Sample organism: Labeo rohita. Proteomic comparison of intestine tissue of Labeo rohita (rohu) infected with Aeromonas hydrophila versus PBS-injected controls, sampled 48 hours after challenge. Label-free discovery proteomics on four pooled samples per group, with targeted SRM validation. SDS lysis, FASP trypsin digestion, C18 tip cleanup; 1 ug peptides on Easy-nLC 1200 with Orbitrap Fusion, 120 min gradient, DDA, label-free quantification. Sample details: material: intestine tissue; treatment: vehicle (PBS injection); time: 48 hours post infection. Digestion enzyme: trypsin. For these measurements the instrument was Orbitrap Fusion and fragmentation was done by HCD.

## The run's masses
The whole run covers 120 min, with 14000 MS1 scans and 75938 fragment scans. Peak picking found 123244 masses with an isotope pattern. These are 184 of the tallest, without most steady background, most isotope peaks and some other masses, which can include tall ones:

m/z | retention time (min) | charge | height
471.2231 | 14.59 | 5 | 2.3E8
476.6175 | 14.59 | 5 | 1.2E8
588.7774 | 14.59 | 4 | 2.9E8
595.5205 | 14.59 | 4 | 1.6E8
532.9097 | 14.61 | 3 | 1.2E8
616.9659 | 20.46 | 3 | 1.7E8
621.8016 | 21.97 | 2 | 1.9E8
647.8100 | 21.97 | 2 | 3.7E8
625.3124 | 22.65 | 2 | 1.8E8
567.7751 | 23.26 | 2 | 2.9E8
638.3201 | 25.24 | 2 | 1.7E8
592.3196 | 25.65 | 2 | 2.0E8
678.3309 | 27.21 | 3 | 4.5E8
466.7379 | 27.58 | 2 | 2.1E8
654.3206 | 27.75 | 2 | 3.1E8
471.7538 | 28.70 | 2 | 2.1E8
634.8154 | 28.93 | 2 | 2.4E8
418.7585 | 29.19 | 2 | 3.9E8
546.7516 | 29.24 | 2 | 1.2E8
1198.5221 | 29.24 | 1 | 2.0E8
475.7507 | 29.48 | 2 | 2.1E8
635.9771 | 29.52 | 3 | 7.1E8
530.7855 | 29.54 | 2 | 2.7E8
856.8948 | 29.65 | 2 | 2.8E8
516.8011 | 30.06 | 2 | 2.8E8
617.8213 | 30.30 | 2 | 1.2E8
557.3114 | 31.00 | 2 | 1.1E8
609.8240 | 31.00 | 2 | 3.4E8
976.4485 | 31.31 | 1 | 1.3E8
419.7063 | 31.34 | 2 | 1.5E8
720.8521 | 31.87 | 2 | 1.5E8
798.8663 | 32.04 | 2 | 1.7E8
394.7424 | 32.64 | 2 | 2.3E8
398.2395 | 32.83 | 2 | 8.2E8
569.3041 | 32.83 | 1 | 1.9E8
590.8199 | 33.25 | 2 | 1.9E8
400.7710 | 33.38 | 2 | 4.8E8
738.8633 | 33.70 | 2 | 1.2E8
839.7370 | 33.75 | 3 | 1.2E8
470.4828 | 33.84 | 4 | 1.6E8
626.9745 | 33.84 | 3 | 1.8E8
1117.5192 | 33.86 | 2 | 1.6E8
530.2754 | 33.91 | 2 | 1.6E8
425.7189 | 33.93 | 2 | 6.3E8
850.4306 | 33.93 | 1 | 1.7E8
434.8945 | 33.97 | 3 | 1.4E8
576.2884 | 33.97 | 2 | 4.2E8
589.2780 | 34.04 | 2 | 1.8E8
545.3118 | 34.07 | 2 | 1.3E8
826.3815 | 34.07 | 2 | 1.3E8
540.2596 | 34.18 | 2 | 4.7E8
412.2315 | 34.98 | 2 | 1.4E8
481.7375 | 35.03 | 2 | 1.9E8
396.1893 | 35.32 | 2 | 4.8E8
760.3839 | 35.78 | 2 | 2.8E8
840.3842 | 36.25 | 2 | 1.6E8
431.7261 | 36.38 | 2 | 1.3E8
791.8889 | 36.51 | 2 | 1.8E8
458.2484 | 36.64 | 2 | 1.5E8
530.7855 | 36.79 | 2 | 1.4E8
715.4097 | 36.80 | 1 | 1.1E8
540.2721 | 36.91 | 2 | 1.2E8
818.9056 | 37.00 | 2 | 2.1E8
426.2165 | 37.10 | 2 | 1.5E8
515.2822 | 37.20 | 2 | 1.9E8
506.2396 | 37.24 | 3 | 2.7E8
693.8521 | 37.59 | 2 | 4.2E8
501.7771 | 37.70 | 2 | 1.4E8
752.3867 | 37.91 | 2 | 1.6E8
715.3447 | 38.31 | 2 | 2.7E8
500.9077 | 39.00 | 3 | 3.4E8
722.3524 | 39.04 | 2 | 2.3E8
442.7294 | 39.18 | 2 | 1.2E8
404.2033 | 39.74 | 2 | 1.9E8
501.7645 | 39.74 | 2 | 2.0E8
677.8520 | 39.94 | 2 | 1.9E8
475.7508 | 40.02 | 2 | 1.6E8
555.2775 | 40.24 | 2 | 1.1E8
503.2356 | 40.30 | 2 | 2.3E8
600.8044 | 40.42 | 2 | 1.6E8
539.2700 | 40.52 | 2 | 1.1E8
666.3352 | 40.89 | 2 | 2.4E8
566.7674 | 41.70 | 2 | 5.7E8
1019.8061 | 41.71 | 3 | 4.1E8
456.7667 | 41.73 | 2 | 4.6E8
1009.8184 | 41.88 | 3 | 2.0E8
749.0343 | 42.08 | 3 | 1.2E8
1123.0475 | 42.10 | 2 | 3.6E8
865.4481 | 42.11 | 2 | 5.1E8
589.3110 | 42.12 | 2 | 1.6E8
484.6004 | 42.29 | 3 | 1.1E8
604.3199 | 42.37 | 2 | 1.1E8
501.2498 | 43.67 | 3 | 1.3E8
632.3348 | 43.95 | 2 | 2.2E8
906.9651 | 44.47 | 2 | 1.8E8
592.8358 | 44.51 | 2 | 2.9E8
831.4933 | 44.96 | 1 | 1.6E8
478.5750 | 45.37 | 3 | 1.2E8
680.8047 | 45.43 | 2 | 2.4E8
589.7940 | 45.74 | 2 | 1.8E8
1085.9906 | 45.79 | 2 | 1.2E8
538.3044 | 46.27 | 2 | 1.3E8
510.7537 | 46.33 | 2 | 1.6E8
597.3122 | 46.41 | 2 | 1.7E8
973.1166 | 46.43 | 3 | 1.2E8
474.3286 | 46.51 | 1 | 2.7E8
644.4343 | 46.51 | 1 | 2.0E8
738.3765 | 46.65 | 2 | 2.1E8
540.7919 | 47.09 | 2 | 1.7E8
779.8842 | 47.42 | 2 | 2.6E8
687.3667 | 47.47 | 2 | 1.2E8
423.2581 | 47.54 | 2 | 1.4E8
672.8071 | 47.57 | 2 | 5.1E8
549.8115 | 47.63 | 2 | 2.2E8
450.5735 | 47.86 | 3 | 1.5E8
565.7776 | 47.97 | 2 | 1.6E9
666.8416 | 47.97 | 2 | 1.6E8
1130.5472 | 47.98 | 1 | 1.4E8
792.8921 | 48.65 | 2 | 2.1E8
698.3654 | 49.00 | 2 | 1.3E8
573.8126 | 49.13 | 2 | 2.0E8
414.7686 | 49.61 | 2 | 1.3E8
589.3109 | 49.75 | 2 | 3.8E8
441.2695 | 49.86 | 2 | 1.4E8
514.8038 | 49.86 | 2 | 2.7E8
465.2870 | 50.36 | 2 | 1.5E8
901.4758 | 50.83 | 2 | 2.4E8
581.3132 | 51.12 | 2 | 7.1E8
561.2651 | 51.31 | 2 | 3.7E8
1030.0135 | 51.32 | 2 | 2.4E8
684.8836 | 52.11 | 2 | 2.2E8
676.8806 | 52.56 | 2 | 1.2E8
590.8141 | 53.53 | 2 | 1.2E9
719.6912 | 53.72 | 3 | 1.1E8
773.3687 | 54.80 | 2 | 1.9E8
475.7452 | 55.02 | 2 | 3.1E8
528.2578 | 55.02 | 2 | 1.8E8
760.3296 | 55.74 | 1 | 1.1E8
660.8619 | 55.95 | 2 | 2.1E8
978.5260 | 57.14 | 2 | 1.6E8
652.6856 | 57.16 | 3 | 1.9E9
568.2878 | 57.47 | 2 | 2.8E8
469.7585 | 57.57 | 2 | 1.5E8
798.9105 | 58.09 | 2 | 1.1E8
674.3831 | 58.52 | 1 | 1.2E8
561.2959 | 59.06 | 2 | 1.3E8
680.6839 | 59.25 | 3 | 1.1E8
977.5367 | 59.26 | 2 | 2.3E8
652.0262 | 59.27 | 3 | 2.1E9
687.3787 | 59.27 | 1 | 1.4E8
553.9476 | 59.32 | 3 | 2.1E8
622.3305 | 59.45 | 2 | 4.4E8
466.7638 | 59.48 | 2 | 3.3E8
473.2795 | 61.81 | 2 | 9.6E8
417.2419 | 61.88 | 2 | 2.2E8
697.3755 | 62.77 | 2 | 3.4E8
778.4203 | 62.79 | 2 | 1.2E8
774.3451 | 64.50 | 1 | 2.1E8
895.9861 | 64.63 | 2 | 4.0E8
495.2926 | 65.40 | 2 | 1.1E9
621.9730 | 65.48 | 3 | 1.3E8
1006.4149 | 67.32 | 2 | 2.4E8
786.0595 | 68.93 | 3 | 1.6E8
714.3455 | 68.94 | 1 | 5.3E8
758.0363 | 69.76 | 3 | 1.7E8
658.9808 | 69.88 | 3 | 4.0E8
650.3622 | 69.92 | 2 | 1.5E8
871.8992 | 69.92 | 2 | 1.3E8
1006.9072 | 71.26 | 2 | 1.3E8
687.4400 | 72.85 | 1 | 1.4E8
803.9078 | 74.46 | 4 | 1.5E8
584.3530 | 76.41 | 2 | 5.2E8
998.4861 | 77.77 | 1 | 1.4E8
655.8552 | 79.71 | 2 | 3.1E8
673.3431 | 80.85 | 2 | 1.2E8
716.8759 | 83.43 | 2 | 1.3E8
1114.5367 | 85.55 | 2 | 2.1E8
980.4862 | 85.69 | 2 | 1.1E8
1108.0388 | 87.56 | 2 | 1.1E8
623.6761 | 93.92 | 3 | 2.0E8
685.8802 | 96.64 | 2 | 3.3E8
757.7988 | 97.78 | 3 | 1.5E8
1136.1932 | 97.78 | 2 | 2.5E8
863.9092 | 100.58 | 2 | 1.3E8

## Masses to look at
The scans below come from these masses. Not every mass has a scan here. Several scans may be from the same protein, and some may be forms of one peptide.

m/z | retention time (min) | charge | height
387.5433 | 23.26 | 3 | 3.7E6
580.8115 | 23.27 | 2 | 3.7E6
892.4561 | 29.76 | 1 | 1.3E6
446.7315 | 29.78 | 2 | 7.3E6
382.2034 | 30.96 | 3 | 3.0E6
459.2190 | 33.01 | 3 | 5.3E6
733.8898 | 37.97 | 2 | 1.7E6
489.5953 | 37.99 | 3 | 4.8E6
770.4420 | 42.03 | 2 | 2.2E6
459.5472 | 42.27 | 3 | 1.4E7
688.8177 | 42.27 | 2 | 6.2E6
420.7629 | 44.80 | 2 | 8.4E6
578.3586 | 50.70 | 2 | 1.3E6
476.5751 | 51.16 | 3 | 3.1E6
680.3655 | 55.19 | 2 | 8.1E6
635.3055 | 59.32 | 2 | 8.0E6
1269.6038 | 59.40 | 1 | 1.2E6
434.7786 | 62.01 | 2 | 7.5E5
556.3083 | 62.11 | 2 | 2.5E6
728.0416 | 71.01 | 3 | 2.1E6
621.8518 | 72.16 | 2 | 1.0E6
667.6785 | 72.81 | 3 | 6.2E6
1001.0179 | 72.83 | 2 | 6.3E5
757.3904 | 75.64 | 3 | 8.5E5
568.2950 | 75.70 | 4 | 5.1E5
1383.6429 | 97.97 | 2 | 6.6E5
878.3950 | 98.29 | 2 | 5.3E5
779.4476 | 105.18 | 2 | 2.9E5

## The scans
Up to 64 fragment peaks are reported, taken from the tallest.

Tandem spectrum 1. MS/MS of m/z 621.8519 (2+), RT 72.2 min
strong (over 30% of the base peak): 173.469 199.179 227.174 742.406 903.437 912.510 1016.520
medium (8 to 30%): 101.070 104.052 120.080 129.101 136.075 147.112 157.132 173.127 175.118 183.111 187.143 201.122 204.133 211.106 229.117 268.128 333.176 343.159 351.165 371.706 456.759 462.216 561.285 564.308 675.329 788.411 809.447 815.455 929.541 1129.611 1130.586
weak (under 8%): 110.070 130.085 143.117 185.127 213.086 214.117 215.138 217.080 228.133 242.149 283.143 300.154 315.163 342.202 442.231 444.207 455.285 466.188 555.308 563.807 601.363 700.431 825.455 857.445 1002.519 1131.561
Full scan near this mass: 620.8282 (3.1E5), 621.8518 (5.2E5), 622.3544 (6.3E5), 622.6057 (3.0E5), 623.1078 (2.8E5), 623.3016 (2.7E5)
Explained peaks:
y1 +K: 147.112
y2 +G: 204.133
y3 +E: 333.176
y4 +E: 462.216
y5 +V: 561.285
y6 +N: 675.329
y7 +I: 788.411
y8 +D: 903.437
y9 +L: 1016.520
y10 +L: 1129.611
b2 +LL: 227.174
b4 +LD: 455.285
y1-H2O: 129.101
y1-NH3: 130.085
y3-H2O: 315.163
y4-H2O: 444.207
a2: 199.179
internal NV: 214.117
internal IN: 228.133
internal LD: 229.117
internal LLD: 342.202
internal DIN: 343.159
Top hit: LLLDINVEEGK
Confidence in the match: high
From: DC-STAMP domain-containing protein 2 (H4Q32_017524, A0ABQ8LXP1)
Likely interfering peptide: ISMPDVNLNLK, charge 2, m/z 622.34; its peaks: b2 201.122, y5 601.363, y6 700.431, y7 815.455, y8 912.510, y10 1130.586

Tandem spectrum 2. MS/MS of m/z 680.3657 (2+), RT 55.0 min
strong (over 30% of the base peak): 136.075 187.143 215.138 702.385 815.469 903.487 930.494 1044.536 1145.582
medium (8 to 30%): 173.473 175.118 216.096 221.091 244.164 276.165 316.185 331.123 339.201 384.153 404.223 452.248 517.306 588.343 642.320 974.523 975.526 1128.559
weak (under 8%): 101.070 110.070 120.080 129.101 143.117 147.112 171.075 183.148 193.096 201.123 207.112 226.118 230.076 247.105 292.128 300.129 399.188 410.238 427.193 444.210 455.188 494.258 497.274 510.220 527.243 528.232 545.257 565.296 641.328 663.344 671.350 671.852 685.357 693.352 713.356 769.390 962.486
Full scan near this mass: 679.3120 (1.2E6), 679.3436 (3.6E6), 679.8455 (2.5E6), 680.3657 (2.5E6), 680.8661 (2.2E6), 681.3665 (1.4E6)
Explained peaks:
y1 +R: 175.118
y2 +T: 276.165
y3 +Q: 404.223
y4 +L: 517.306
y5 +A: 588.343
y6 +N: 702.385
y7 +I: 815.469
y8 +D: 930.494
y9 +N: 1044.536
y10 +T: 1145.582
b2 +TL: 215.138
b3 +T: 316.185
b5 +ND: 545.257
y6-NH3: 685.357
y10-NH3: 1128.559
b5-H2O: 527.243
b5-NH3: 528.232
a2: 187.143
p-H2O++: 671.350
p-NH3++: 671.852
internal TN: 216.096
internal ND: 230.076
internal TND: 331.123
imm Q: 101.070
Top hit: TLTNDINALQTR
Confidence in the match: high
From: Dolichyl-diphosphooligosaccharide--protein glycosyltransferase subunit 1 (ROHU_012195, A0A498NHG3)
Likely interfering peptide: YGYAPIQASYPK, charge 2, m/z 679.34; its peaks: y1 147.112, b2 221.091, y2 244.164, b3 384.153, b4 455.188, y4 494.258, y5 565.296, y6 693.352, y8 903.487, y9 974.523

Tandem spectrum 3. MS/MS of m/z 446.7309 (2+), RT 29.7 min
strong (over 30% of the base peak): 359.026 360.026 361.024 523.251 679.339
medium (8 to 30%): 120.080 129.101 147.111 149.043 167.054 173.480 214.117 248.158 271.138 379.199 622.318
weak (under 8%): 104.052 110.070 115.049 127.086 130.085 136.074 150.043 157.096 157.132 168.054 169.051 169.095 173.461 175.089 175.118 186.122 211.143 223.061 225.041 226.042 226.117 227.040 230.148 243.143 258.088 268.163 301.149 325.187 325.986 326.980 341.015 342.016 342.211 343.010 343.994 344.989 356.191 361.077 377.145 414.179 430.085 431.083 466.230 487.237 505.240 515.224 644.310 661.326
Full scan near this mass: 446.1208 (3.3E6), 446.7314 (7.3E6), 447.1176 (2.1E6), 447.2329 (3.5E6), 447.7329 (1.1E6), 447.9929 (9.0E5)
Explained peaks:
y1 +K: 147.111
y2 +T: 248.158
y3 +M: 379.199
y4 +S: 466.230
y5 +G: 523.251
y6 +V: 622.318
y7 +G: 679.339
b2 +GG: 115.049
b3 +V: 214.117
b4 +G: 271.138
y1-H2O: 129.101
y1-NH3: 130.085
y2-H2O: 230.148
y5-H2O: 505.240
y7-H2O: 661.326
a3: 186.122
a4: 243.143
internal GVGS: 301.149
internal GSMT: 377.145
imm M: 104.052
Top hit: GGVGVGSMTK
Confidence in the match: high
From: Small ribosomal subunit protein eS19 (H4Q32_017626, A0ABQ8LX95)

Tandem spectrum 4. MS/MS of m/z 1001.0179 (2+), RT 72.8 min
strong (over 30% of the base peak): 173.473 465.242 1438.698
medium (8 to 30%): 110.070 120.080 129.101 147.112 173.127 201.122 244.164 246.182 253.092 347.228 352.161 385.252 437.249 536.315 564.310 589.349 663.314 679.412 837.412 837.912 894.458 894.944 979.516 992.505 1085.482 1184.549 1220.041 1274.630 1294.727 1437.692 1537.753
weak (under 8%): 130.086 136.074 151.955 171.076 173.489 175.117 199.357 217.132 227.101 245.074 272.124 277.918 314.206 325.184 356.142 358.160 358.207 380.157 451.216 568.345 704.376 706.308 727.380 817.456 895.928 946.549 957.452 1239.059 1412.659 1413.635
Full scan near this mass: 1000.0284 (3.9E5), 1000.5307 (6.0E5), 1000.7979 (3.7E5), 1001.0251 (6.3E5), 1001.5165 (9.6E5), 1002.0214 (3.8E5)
Explained peaks:
y1 +K: 147.112
y2 +V: 246.182
y3 +T: 347.228
y5 +EL: 589.349
y6 +D: 704.376
y7 +I: 817.456
y11: 1274.630
y12 +Y: 1437.692
y14++ +HV: 837.412
y15++ +D: 894.944
b4: 465.242
b5 +V: 564.310
b6 +Y: 727.380
b9 +DDQ: 1085.482
b10 +V: 1184.549
b12 +ID: 1412.659
y1-H2O: 129.101
y1-NH3: 130.086
a4: 437.249
a5: 536.315
p-NH3++: 992.505
internal LTV: 314.206
internal VDH: 352.161
internal IDE: 358.160
imm H: 110.070
imm Y: 136.074
y14++ 13C: 837.912
y12 13C: 1438.698
Top hit: LVDHVYDDQVIDELTVK
Confidence in the match: high
From: Dolichyl-diphosphooligosaccharide--protein glycosyltransferase subunit 1 (ROHU_012195, A0A498NHG3)

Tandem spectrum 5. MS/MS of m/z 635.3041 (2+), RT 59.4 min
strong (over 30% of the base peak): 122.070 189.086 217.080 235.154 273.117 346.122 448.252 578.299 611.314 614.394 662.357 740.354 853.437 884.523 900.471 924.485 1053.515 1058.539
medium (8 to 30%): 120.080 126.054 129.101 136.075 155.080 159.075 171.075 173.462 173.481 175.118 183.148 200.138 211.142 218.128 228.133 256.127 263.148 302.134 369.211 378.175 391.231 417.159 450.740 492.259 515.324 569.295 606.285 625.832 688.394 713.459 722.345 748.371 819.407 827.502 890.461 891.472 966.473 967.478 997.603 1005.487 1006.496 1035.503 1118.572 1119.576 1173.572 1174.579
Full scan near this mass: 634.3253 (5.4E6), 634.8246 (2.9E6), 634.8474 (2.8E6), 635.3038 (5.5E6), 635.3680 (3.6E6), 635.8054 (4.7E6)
Explained peaks:
y3 +PFK: 391.231
y4 +G: 448.252
y5 +Y: 611.314
y6 +E: 740.354
y7 +I: 853.437
y8 +A: 924.485
y9 +E: 1053.515
b2 +SE: 217.080
b3 +E: 346.122
b4 +A: 417.159
y1-H2O: 129.101
y6-H2O: 722.345
y9-H2O: 1035.503
a2: 189.086
imm F: 120.080
imm Y: 136.075
Top hit: SEEAIEYGPFK
Confidence in the match: high
From: Dolichyl-diphosphooligosaccharide--protein glycosyltransferase subunit 1 (ROHU_012195, A0A498NHG3)
Likely interfering peptide: TGNLGNVVQIVR, charge 2, m/z 635.37; its peaks: b2 159.075, y1 175.118, b3 273.117, y4 515.324, y5 614.394, y6 713.459, y7 827.502, y8 884.523, y9 997.603

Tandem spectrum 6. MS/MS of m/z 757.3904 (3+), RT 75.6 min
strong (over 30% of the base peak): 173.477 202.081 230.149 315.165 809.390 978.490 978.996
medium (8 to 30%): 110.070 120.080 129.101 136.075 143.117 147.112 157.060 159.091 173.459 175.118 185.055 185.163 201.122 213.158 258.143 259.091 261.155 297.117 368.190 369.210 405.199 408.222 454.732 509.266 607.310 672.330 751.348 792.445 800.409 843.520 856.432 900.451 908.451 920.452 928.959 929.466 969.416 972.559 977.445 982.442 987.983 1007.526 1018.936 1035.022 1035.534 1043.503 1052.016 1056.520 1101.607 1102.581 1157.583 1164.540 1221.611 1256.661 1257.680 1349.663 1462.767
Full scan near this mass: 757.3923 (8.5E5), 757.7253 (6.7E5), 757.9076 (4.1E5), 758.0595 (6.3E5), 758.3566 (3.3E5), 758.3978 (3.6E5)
Explained peaks:
y1 +K: 147.112
y2 +N: 261.155
y3 +F: 408.222
y4 +T: 509.266
y5 +Y: 672.330
y6 +H: 809.390
y6++: 405.199
y7 +V: 908.451
y7++: 454.732
y8 +V: 1007.526
y10 +DV: 1221.611
y11 +Q: 1349.663
y12 +I: 1462.767
y13++ +H: 800.409
y15++ +EQ: 928.959
y16++ +V: 978.490
y17++ +L: 1035.022
b2 +SN: 202.081
b3 +L: 315.165
b10: 1164.540
y1-H2O: 129.101
y15-NH3++: 920.452
b2-NH3: 185.055
internal LV-CO: 185.163
internal LV: 213.158
imm H: 110.070
imm F: 120.080
imm Y: 136.075
y15++ 13C: 929.466
y16++ 13C: 978.996
Top hit: SNLVEQHIQDVVVHYTFNK
Confidence in the match: high
From: Dolichyl-diphosphooligosaccharide--protein glycosyltransferase subunit 1 (ROHU_012195, A0A498NHG3)

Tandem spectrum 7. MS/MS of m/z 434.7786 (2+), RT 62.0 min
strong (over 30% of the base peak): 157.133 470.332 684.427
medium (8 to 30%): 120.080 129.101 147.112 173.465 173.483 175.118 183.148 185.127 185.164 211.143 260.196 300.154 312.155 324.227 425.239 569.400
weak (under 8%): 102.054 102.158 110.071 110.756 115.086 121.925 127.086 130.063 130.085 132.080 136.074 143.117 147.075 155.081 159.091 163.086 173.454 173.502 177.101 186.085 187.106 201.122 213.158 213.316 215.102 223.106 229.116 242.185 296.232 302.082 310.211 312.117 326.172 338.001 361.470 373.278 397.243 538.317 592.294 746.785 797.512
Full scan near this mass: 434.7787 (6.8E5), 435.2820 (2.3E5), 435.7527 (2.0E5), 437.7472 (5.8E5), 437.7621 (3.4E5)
Explained peaks:
y1 +K: 147.112
y2 +I: 260.196
y3 +L: 373.278
y4 +P: 470.332
y5 +V: 569.400
y6 +D: 684.427
y7 +I: 797.512
b2 +AI: 185.127
b3 +D: 300.154
y1-H2O: 129.101
y1-NH3: 130.085
y2-H2O: 242.185
a2: 157.133
internal PL-CO: 183.148
internal DV-CO: 187.106
internal ID-CO: 201.122
internal PL: 211.143
internal DV: 215.102
internal ID: 229.116
internal VPL: 310.211
internal DVP: 312.155
internal PLI: 324.227
internal IDVP: 425.239
Top hit: AIDVPLIK
Confidence in the match: high
From: Pre-mRNA-processing-splicing factor 8 (ROHU_011879, A0A498LH59)

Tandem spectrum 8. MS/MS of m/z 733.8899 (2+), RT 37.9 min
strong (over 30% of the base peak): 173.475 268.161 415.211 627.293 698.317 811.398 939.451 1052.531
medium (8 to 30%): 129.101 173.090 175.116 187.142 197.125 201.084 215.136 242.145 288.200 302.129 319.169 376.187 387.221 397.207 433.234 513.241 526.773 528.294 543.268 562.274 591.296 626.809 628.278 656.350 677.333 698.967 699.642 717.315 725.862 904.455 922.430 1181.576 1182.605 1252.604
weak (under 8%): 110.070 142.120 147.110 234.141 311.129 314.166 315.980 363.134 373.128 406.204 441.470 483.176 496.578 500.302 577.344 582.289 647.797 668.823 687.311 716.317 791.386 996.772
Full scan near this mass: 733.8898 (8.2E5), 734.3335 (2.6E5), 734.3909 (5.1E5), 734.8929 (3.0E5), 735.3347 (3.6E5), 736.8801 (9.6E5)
Explained peaks:
y1 +R: 175.116
y3 +GS: 319.169
y4 +G: 376.187
y5 +H: 513.241
y6 +N: 627.293
y7 +A: 698.317
y8 +L: 811.398
y8++: 406.204
y9 +Q: 939.451
y10 +I: 1052.531
y10++: 526.773
y11 +E: 1181.576
y11++: 591.296
y12 +A: 1252.604
y12++: 626.809
y13++ +T: 677.333
b2 +IT: 215.136
b4 +AE: 415.211
b5 +I: 528.294
b6 +Q: 656.350
y9-NH3: 922.430
y11-H2O++: 582.289
y13-NH3++: 668.823
b2-H2O: 197.125
b3-H2O: 268.161
b4-H2O: 397.207
a2: 187.142
a5: 500.302
internal TAE: 302.129
internal AEI: 314.166
imm H: 110.070
Top hit: ITAEIQLANHGGSR
Confidence in the match: high
From: Dolichyl-diphosphooligosaccharide--protein glycosyltransferase subunit 1 (ROHU_012195, A0A498NHG3)

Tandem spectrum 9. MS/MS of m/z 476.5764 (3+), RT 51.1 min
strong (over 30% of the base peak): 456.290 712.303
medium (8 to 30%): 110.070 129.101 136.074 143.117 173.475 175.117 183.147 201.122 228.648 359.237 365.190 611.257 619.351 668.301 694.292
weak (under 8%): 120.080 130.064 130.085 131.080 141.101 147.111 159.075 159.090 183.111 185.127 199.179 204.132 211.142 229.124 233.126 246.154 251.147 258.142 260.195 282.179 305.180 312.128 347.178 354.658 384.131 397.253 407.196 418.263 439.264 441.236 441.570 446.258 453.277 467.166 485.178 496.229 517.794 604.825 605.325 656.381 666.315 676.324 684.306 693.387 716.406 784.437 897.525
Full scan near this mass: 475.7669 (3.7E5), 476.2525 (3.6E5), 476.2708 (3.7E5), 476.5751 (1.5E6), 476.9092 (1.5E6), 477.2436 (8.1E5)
Explained peaks:
y1 +R: 175.117
y2 +A: 246.154
y3 +I: 359.237
y4 +P: 456.290
y4++: 228.648
y5 +Y: 619.351
y6 +P: 716.406
b3 +NIH: 365.190
b4 +M: 496.229
b5 +D: 611.257
b6 +T: 712.303
y2-NH3: 229.124
y4-NH3: 439.264
b3-H2O: 347.178
b6-H2O: 694.292
a6: 684.306
internal PI-CO: 183.147
internal IA: 185.127
internal PI: 211.142
internal IH: 251.147
internal PIA: 282.179
internal HMD: 384.131
internal HMDT: 485.178
imm H: 110.070
imm Y: 136.074
Top hit: NIHMDTPYPIAR
Confidence in the match: high
From: Dolichyl-diphosphooligosaccharide--protein glycosyltransferase subunit 1 (ROHU_012195, A0A498NHG3)

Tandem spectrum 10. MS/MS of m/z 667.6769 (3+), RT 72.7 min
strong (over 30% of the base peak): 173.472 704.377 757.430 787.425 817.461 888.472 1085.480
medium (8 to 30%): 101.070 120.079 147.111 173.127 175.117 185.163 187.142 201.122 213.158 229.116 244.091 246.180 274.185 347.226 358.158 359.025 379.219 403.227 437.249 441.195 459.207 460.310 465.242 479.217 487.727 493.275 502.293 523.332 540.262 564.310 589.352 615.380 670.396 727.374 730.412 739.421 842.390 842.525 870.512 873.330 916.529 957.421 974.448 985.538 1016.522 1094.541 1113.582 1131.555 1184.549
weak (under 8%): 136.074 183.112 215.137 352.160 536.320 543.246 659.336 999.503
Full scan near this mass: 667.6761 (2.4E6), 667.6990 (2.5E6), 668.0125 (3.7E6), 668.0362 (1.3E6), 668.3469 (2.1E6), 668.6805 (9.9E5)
Same neutral mass as scan 4, in a different charge state and at about the same time. Recurring here: scan 4's b9, b10, y1, y2, y3, y5, y6 and y7.
Explained peaks:
y1 +K: 147.111
y2 +V: 246.180
y3 +T: 347.226
y4 +L: 460.310
y5 +E: 589.352
y6 +D: 704.377
y7 +I: 817.461
y8 +V: 916.529
b2 +LV: 213.158
b4 +DH: 465.242
b5 +V: 564.310
b6 +Y: 727.374
b7 +D: 842.390
b8 +D: 957.421
b8++: 479.217
b9 +Q: 1085.480
b9++: 543.246
b10 +V: 1184.549
a2: 185.163
a4: 437.249
internal TV-CO: 173.127
internal TV-H2O: 183.112
internal LT-CO: 187.142
internal TV: 201.122
internal LT: 215.137
internal ID: 229.116
internal DQ: 244.091
internal VDH: 352.160
internal IDE: 358.158
internal DELT: 459.207
imm Q: 101.070
imm Y: 136.074
Top hit: LVDHVYDDQVIDELTVK
Confidence in the match: high
From: Dolichyl-diphosphooligosaccharide--protein glycosyltransferase subunit 1 (ROHU_012195, A0A498NHG3)
Likely interfering peptide: LGRPVFSIDQTGDLVEVR, charge 3, m/z 667.70; its peaks: y1 175.117, y2 274.185, y3 403.227, y4 502.293, b5 523.332, y5 615.380, b6 670.396, b7 757.430, y7 787.425, b8 870.512, y8 888.472, b9 985.538, y10 1131.555

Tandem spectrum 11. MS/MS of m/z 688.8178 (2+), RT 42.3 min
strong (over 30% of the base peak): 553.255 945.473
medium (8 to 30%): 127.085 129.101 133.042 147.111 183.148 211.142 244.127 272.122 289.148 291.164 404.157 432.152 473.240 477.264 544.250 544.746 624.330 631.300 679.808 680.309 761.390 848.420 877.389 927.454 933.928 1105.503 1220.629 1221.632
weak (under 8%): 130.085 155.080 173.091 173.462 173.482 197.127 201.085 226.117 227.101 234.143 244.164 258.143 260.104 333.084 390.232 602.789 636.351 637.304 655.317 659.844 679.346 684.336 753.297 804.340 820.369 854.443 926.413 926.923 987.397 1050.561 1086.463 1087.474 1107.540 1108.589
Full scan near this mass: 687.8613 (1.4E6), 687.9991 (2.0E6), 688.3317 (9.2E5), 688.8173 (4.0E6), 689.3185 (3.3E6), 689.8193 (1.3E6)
Explained peaks:
y1 +K: 147.111
y2 +S: 234.143
y3 +G: 291.164
y4 +V: 390.232
y5 +S: 477.264
y6 +F: 624.330
y7 +H: 761.390
y8 +S: 848.420
y9 +P: 945.473
y9++: 473.240
y10 +C(cam): 1105.503
y10++: 553.255
y11++ +V: 602.789
y12++ +G: 631.300
b3 +N(deam)GV: 272.122
b4 +C(cam): 432.152
b7 +PSH: 753.297
b9 +FS: 987.397
b10 +V: 1086.463
y1-H2O: 129.101
y1-NH3: 130.085
y9-H2O: 927.454
y10-H2O++: 544.250
y10-NH3++: 544.746
a3: 244.127
a4: 404.157
p-H2O++: 679.808
internal VC(cam): 260.104
internal PSHFSV: 655.317
imm C(cam): 133.042
p-H2O++ 13C: 680.309
b10 13C: 1087.474
Top hit: N(deam)GVC(cam)PSHFSVGSK
Confidence in the match: high
From: Small ribosomal subunit protein eS19 (H4Q32_017626, A0ABQ8LX95)

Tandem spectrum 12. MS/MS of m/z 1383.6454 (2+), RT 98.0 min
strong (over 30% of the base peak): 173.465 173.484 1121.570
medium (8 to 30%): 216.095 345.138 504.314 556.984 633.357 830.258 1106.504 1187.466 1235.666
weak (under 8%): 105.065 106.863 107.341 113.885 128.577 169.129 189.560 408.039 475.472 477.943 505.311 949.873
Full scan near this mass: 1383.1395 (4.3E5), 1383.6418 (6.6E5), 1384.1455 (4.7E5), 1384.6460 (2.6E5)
Explained peaks:
y4: 504.314
y5 +E: 633.357
y9: 1121.570
b2 +SQ: 216.095
b3 +E: 345.138
Top hit: SQEPLPDDDEEFELPEYVEPFLK selected as M+1
Confidence in the match: low
From: Pre-mRNA-processing-splicing factor 8 (ROHU_011879, A0A498LH59), if the peptide is right

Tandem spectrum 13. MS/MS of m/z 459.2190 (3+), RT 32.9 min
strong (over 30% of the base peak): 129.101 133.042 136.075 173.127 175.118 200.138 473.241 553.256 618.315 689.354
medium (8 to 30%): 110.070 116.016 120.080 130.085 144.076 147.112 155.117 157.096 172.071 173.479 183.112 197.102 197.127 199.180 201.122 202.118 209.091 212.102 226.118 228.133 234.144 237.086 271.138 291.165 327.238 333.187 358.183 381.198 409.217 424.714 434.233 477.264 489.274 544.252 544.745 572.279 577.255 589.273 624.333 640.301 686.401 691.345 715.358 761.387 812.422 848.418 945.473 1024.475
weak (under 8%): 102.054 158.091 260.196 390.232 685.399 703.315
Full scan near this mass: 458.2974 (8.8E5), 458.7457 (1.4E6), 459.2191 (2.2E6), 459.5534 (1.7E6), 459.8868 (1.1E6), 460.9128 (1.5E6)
Compared with scan 11, the neutral mass is about 0.99 Da lighter. Shared peaks include that scan's y4, y5, y6, y7, y8, y9, y9++ and y10++. Shifted by that mass: that scan's b3 to 271.138.
Explained peaks:
y1 +K: 147.112
y2 +S: 234.144
y3 +G: 291.165
y4 +V: 390.232
y5 +S: 477.264
y6 +F: 624.333
y7 +H: 761.387
y7++: 381.198
y8 +S: 848.418
y8++: 424.714
y9 +P: 945.473
y9++: 473.241
y10++ +C(cam): 553.256
b2 +NG: 172.071
b3 +V: 271.138
y1-H2O: 129.101
y1-NH3: 130.085
y10-H2O++: 544.252
y10-NH3++: 544.745
a2: 144.076
imm H: 110.070
imm F: 120.080
imm C(cam): 133.042
Top hit: NGVC(cam)PSHFSVGSK
Confidence in the match: high
From: Small ribosomal subunit protein eS19 (H4Q32_017626, A0ABQ8LX95)

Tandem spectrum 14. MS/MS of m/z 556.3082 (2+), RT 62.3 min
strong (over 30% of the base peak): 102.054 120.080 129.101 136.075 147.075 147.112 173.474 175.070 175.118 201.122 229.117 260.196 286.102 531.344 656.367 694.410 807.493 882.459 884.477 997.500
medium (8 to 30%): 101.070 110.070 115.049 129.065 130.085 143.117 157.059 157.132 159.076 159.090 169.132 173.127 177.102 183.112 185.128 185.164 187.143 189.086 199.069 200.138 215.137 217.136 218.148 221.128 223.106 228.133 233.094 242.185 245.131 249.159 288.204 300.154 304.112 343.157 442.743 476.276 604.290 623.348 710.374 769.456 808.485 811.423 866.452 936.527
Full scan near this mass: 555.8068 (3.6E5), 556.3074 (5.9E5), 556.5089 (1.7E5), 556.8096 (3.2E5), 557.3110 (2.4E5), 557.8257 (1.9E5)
Explained peaks:
y1 +K: 147.112
y2 +A: 218.148
y6: 656.367
y7 +L: 769.456
y8 +D: 884.477
y8++: 442.743
b1 +(carb)-A: 115.049
b2 +L: 228.133
b3 +D: 343.157
y1-H2O: 129.101
y1-NH3: 130.085
y2-NH3: 201.122
a2: 200.138
imm H: 110.070
Top hit: (carb)-ALDLSTHLAK
Confidence in the match: medium
From: Dolichyl-diphosphooligosaccharide--protein glycosyltransferase subunit 1 (ROHU_012195, A0A498NHG3), if the peptide is right

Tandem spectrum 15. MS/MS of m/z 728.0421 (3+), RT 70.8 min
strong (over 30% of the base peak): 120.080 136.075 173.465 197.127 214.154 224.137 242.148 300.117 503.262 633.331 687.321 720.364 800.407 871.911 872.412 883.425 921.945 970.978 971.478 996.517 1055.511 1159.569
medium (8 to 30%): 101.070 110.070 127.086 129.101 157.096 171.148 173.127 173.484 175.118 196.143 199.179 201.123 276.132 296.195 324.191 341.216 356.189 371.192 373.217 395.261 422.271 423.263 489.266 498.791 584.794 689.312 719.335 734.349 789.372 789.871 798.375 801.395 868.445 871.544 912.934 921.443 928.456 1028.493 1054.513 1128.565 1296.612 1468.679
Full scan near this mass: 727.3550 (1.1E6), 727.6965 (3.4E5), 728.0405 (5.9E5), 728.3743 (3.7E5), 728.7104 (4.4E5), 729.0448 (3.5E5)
Explained peaks:
y1 +R: 175.118
y3 +PT: 373.217
y5 +PY: 633.331
y6 +S: 720.364
y7 +Y: 883.425
y8 +L: 996.517
y9 +Y: 1159.569
y12++ +GNH: 734.349
y13++ +Q: 798.375
y14++ +F: 871.911
y15++ +V: 921.443
y16++ +V: 970.978
b2 +QL: 242.148
b3 +V: 341.216
y3-NH3: 356.189
y13-H2O++: 789.372
y13-NH3++: 789.871
y15-NH3++: 912.934
b2-H2O: 224.137
b3-NH3: 324.191
b4-H2O: 422.271
b9-H2O++: 503.262
b10-H2O++: 584.794
a1: 101.070
a2: 214.154
internal FQ: 276.132
imm H: 110.070
imm F: 120.080
imm Y: 136.075
y14++ 13C: 872.412
y15++ 13C: 921.945
y16++ 13C: 971.478
Top hit: QLVVFQGNHYLYSPYPTR
Confidence in the match: high
From: Dolichyl-diphosphooligosaccharide--protein glycosyltransferase subunit 1 (ROHU_012195, A0A498NHG3)

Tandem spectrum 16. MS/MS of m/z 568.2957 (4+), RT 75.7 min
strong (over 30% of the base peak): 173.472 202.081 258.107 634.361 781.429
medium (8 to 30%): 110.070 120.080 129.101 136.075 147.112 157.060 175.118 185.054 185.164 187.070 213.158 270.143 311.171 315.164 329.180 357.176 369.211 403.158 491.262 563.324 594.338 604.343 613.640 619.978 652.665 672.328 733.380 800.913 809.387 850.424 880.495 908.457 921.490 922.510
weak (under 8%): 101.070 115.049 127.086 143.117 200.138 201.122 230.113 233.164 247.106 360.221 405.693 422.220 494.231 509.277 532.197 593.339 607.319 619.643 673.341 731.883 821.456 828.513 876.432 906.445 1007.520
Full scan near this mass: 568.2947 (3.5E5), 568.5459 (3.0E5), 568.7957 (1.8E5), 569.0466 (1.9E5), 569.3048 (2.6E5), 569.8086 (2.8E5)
Same neutral mass as scan 6, at another charge and at about the same time. The peaks in common include scan 6's b2, b3, y1, y5, y6, y7 and y8.
Explained peaks:
y1 +K: 147.112
y5: 672.328
y6 +H: 809.387
y7 +V: 908.457
y8 +V: 1007.520
y12++: 731.883
y15+++ +EQH: 619.643
y16+++ +V: 652.665
b2 +SN: 202.081
b3 +L: 315.164
y1-H2O: 129.101
y4-H2O: 491.262
b2-NH3: 185.054
b12-NH3++: 673.341
internal VEQ: 357.176
internal VEQH: 494.231
imm Q: 101.070
imm H: 110.070
imm F: 120.080
imm Y: 136.075
y15+++ 13C: 619.978
Top hit: SNLVEQHIQDVVVHYTFNK
Confidence in the match: high
From: Dolichyl-diphosphooligosaccharide--protein glycosyltransferase subunit 1 (ROHU_012195, A0A498NHG3)

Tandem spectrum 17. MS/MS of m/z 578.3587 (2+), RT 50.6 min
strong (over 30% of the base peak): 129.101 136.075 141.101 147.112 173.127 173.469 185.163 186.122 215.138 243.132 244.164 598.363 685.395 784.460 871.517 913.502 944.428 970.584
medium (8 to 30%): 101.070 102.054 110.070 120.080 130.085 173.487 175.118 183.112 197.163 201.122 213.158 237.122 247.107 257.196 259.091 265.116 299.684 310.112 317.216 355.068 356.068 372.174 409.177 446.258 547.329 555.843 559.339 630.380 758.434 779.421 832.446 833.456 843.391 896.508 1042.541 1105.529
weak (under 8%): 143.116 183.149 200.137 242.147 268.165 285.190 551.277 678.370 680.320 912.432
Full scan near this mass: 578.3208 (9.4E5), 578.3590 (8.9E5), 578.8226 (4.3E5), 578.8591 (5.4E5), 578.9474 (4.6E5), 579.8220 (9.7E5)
Explained peaks:
y1 +K: 147.112
y3 +GL: 317.216
y4 +E: 446.258
y5 +L: 559.339
y6 +A: 630.380
y7 +Q: 758.434
y8 +L: 871.517
y9 +V: 970.584
b1 +(cam)-K: 186.122
b2 +V: 285.190
b8: 896.508
y1-H2O: 129.101
y1-NH3: 130.085
b2-NH3: 268.165
a2: 257.196
imm Q: 101.070
imm E: 102.054
Top hit: (cam)-KVLQALEGLK
Confidence in the match: medium
Runners-up: K(cam)VLQALEGLK (very low)
The peaks do not settle the modification site.
From: Small ribosomal subunit protein eS19 (H4Q32_017626, A0ABQ8LX95)

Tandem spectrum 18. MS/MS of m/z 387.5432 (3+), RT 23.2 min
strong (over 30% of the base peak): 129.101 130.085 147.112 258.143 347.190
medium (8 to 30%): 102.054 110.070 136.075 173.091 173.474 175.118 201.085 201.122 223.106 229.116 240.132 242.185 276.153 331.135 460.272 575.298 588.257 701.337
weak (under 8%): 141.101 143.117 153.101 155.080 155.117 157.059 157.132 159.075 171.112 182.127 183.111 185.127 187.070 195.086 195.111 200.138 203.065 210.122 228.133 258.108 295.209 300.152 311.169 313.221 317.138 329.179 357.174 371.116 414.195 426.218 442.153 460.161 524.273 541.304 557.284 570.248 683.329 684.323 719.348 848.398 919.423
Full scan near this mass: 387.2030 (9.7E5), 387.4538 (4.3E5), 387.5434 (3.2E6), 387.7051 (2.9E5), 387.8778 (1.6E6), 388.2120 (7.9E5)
Explained peaks:
y1 +K: 147.112
y2 +E: 276.153
y3 +A: 347.190
y4 +L: 460.272
y5 +D: 575.298
y7 +GS: 719.348
y8 +E: 848.398
y9 +A: 919.423
b2 +LK: 242.185
b3 +A: 313.221
b7: 701.337
y1-H2O: 129.101
y1-NH3: 130.085
y2-H2O: 258.143
y3-H2O: 329.179
y5-H2O: 557.284
b3-H2O: 295.209
b7-H2O: 683.329
internal LA-CO: 157.132
internal EG-CO: 159.075
internal AE-CO: 173.091
internal LA: 185.127
internal EG: 187.070
internal KA: 200.138
internal AE: 201.085
internal DL-CO: 201.122
internal SD: 203.065
internal DL: 229.116
internal AEG: 258.108
internal DLA: 300.152
imm E: 102.054
Top hit: LKAEGSDLAEK
Confidence in the match: high
From: Dolichyl-diphosphooligosaccharide--protein glycosyltransferase subunit 1 (ROHU_012195, A0A498NHG3)

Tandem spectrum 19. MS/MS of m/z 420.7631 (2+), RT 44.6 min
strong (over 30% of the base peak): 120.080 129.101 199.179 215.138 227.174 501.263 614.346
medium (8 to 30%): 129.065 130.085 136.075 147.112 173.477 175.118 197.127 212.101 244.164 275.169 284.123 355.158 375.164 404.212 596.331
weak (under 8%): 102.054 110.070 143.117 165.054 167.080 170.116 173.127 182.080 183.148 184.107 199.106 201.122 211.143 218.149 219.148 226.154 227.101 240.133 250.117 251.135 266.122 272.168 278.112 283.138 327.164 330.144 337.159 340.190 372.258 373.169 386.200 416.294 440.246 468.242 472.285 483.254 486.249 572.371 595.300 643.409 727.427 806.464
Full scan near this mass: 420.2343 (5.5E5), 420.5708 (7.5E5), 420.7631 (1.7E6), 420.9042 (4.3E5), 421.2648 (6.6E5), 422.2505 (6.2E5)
Explained peaks:
y1 +K: 147.112
y2 +A: 218.149
y3 +G: 275.169
y4 +E: 404.212
y5 +P: 501.263
y5++: 251.135
y6 +L: 614.346
y7 +I: 727.427
b2 +LI: 227.174
y1-H2O: 129.101
y1-NH3: 130.085
y2-NH3: 201.122
y4-H2O: 386.200
y5-H2O: 483.254
y6-H2O: 596.331
a2: 199.179
internal GA: 129.065
internal LP-CO: 183.148
internal PE-CO: 199.106
internal LP: 211.143
internal PE: 227.101
internal PEG: 284.123
internal PEGA: 355.158
imm E: 102.054
Top hit: LILPEGAK
Confidence in the match: high
From: Dolichyl-diphosphooligosaccharide--protein glycosyltransferase subunit 1 (ROHU_012195, A0A498NHG3)

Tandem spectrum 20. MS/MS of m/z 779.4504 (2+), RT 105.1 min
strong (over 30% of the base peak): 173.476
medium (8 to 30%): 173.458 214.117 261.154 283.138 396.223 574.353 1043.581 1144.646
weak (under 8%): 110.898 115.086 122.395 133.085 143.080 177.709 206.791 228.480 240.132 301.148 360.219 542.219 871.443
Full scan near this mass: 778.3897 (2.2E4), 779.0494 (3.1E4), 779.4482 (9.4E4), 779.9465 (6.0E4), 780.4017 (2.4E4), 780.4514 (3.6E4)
Explained peaks:
y2 +NK: 261.154
y3 +V: 360.219
y5 +TL: 574.353
y10: 1144.646
b1 +(carb)-V: 143.080
b2 +A: 214.117
b3 +S: 301.148
b8: 871.443
b3-H2O: 283.138
b4-H2O: 396.223
a1: 115.086
Top hit: (carb)-VASITEQVLTLVNK
Confidence in the match: fairly high
From: Dolichyl-diphosphooligosaccharide--protein glycosyltransferase subunit 1 (ROHU_012195, A0A498NHG3)

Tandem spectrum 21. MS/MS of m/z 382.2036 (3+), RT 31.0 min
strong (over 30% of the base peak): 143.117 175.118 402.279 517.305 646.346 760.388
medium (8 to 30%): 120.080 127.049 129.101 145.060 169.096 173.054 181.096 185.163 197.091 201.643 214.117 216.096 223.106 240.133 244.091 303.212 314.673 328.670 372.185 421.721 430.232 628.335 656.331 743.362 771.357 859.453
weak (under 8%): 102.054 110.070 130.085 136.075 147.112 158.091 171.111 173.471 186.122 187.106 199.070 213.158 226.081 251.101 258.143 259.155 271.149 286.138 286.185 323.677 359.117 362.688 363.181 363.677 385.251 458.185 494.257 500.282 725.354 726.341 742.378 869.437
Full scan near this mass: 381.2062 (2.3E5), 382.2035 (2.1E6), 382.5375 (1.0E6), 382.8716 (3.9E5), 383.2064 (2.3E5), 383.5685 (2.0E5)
Explained peaks:
y1 +R: 175.118
y2 +K: 303.212
y3 +V: 402.279
y3++: 201.643
y4 +D: 517.305
y4++: 259.155
y5 +E: 646.346
y5++: 323.677
y6 +N: 760.388
y7 +V: 859.453
y7++: 430.232
b2 +DG: 173.054
b3 +L: 286.138
y1-NH3: 158.091
y2-NH3: 286.185
y3-NH3: 385.251
y4-NH3: 500.282
y5-H2O: 628.335
y5-H2O++: 314.673
y6-H2O: 742.378
y6-NH3: 743.362
y6-NH3++: 372.185
y7-NH3++: 421.721
a2: 145.060
a3: 258.143
internal GL-CO: 143.117
internal GL: 171.111
internal LV-CO: 185.163
internal VN-CO: 186.122
internal LV: 213.158
internal VN: 214.117
internal NE-CO: 216.096
internal NE-H2O: 226.081
internal NE: 244.091
internal NED: 359.117
internal VNED: 458.185
imm E: 102.054
Top hit: DGLVNEDVKR
Confidence in the match: high
From: Dolichyl-diphosphooligosaccharide--protein glycosyltransferase subunit 1 (ROHU_012195, A0A498NHG3)

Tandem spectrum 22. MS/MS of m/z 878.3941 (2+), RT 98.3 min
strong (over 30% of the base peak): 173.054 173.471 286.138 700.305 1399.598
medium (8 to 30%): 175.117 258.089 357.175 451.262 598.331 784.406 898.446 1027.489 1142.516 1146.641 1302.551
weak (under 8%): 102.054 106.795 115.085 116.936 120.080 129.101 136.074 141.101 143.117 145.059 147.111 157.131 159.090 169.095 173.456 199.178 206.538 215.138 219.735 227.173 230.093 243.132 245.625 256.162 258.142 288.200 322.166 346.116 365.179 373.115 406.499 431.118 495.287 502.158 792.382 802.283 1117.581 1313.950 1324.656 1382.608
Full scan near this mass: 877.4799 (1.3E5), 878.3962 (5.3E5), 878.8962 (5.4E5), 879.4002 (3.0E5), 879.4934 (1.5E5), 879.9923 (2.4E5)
Explained peaks:
y1 +R: 175.117
y2 +I: 288.200
y3 +Y: 451.262
y4 +F: 598.331
y5 +W: 784.406
y6 +N: 898.446
y7 +E: 1027.489
y8 +D: 1142.516
y9 +C(cam): 1302.551
y10 +P: 1399.598
y10++: 700.305
b1 +(carb)-E: 173.054
b2 +L: 286.138
b3 +A: 357.175
a1: 145.059
a2: 258.142
internal AP-CO: 141.101
internal AP: 169.095
internal PC(cam)-CO: 230.093
internal PC(cam): 258.089
internal PC(cam)D: 373.115
internal PC(cam)DE: 502.158
imm E: 102.054
imm F: 120.080
imm Y: 136.074
imm W: 159.090
Top hit: (carb)-ELAPC(cam)DENWFYIR
Confidence in the match: fairly high
From: Small ribosomal subunit protein eS19 (H4Q32_017626, A0ABQ8LX95)

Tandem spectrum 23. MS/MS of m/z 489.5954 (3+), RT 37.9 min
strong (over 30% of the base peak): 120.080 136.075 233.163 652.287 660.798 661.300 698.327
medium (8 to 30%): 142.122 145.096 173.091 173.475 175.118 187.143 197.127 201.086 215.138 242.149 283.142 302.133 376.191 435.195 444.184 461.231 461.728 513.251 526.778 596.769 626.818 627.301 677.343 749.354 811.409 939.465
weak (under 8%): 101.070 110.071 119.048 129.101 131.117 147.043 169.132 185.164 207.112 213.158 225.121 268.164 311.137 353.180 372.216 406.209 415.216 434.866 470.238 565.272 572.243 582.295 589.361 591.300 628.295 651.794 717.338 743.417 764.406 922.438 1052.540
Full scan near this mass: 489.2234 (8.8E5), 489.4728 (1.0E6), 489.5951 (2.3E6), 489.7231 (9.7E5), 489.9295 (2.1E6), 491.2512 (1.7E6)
Same neutral mass as scan 8, in a different charge state and at about the same time. Recurring here: that scan's y7, y8, y8++, y9, y10++, y11++, y12++ and y13++.
Explained peaks:
y1 +R: 175.118
y4 +GGS: 376.191
y5 +H: 513.251
y7 +AN: 698.327
y8 +L: 811.409
y8++: 406.209
y9 +Q: 939.465
y9++: 470.238
y10++ +I: 526.778
y11++ +E: 591.300
y12++ +A: 626.818
y13++ +T: 677.343
b2 +IT: 215.138
b4 +AE: 415.216
y9-NH3: 922.438
y9-H2O++: 461.231
y9-NH3++: 461.728
y11-H2O++: 582.295
b2-H2O: 197.127
b3-H2O: 268.164
a2: 187.143
internal TAE: 302.133
imm Q: 101.070
imm H: 110.071
Top hit: ITAEIQLANHGGSR
Confidence in the match: high
From: Dolichyl-diphosphooligosaccharide--protein glycosyltransferase subunit 1 (ROHU_012195, A0A498NHG3)

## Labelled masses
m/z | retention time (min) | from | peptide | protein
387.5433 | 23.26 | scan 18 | LKAEGSDLAEK | Dolichyl-diphosphooligosaccharide--protein glycosyltransferase subunit 1 (A0A498NHG3)
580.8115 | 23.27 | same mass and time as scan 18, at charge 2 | LKAEGSDLAEK | Dolichyl-diphosphooligosaccharide--protein glycosyltransferase subunit 1 (A0A498NHG3)
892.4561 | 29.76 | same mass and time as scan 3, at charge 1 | GGVGVGSMTK | Small ribosomal subunit protein eS19 (A0ABQ8LX95)
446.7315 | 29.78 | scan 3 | GGVGVGSMTK | Small ribosomal subunit protein eS19 (A0ABQ8LX95)
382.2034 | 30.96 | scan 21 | DGLVNEDVKR | Dolichyl-diphosphooligosaccharide--protein glycosyltransferase subunit 1 (A0A498NHG3)
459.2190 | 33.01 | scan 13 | NGVC(cam)PSHFSVGSK | Small ribosomal subunit protein eS19 (A0ABQ8LX95)
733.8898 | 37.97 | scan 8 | ITAEIQLANHGGSR | Dolichyl-diphosphooligosaccharide--protein glycosyltransferase subunit 1 (A0A498NHG3)
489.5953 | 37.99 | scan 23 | ITAEIQLANHGGSR | Dolichyl-diphosphooligosaccharide--protein glycosyltransferase subunit 1 (A0A498NHG3)
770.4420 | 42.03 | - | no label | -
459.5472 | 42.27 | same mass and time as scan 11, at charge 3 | N(deam)GVC(cam)PSHFSVGSK | Small ribosomal subunit protein eS19 (A0ABQ8LX95)
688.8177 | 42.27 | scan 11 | N(deam)GVC(cam)PSHFSVGSK | Small ribosomal subunit protein eS19 (A0ABQ8LX95)
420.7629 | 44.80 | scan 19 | LILPEGAK | Dolichyl-diphosphooligosaccharide--protein glycosyltransferase subunit 1 (A0A498NHG3)
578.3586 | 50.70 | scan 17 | (cam)-KVLQALEGLK (site uncertain) | Small ribosomal subunit protein eS19 (A0ABQ8LX95)
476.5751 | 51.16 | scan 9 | NIHMDTPYPIAR | Dolichyl-diphosphooligosaccharide--protein glycosyltransferase subunit 1 (A0A498NHG3)
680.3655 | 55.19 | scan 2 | TLTNDINALQTR | Dolichyl-diphosphooligosaccharide--protein glycosyltransferase subunit 1 (A0A498NHG3)
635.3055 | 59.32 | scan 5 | SEEAIEYGPFK | Dolichyl-diphosphooligosaccharide--protein glycosyltransferase subunit 1 (A0A498NHG3)
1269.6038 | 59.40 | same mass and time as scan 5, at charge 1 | SEEAIEYGPFK | Dolichyl-diphosphooligosaccharide--protein glycosyltransferase subunit 1 (A0A498NHG3)
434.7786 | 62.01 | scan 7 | AIDVPLIK | Pre-mRNA-processing-splicing factor 8 (A0A498LH59)
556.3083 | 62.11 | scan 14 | (carb)-ALDLSTHLAK (uncertain) | Dolichyl-diphosphooligosaccharide--protein glycosyltransferase subunit 1 (A0A498NHG3), if the peptide is right
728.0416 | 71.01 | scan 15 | QLVVFQGNHYLYSPYPTR | Dolichyl-diphosphooligosaccharide--protein glycosyltransferase subunit 1 (A0A498NHG3)
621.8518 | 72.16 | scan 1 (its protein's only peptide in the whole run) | LLLDINVEEGK | DC-STAMP domain-containing protein 2 (A0ABQ8LXP1) (rests on one peptide)
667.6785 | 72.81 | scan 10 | LVDHVYDDQVIDELTVK | Dolichyl-diphosphooligosaccharide--protein glycosyltransferase subunit 1 (A0A498NHG3)
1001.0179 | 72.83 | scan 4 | LVDHVYDDQVIDELTVK | Dolichyl-diphosphooligosaccharide--protein glycosyltransferase subunit 1 (A0A498NHG3)
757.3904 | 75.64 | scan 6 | SNLVEQHIQDVVVHYTFNK | Dolichyl-diphosphooligosaccharide--protein glycosyltransferase subunit 1 (A0A498NHG3)
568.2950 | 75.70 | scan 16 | SNLVEQHIQDVVVHYTFNK | Dolichyl-diphosphooligosaccharide--protein glycosyltransferase subunit 1 (A0A498NHG3)
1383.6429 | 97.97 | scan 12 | SQEPLPDDDEEFELPEYVEPFLK selected as M+1 (uncertain) | Pre-mRNA-processing-splicing factor 8 (A0A498LH59), if the peptide is right
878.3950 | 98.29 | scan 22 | (carb)-ELAPC(cam)DENWFYIR | Small ribosomal subunit protein eS19 (A0ABQ8LX95)
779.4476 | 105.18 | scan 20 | (carb)-VASITEQVLTLVNK | Dolichyl-diphosphooligosaccharide--protein glycosyltransferase subunit 1 (A0A498NHG3)

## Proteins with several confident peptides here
- Scans 2, 4, 5, 6, 8, 9, 10, 15, 16, 18, 19, 20, 21 and 23: 11 peptides of Dolichyl-diphosphooligosaccharide--protein glycosyltransferase subunit 1 (ROHU_012195, A0A498NHG3). These scans cover residues 23-32, 43-56, 143-160, 185-195, 346-382, 405-423, 466-479 and 516-538 of its 598 residues. Scan 14 may belong here too.
- Scans 3, 11, 13, 17 and 22: 4 peptides of Small ribosomal subunit protein eS19 (H4Q32_017626, A0ABQ8LX95). These scans cover residues 46-58, 70-79, 87-99 and 104-113 of its 149 residues.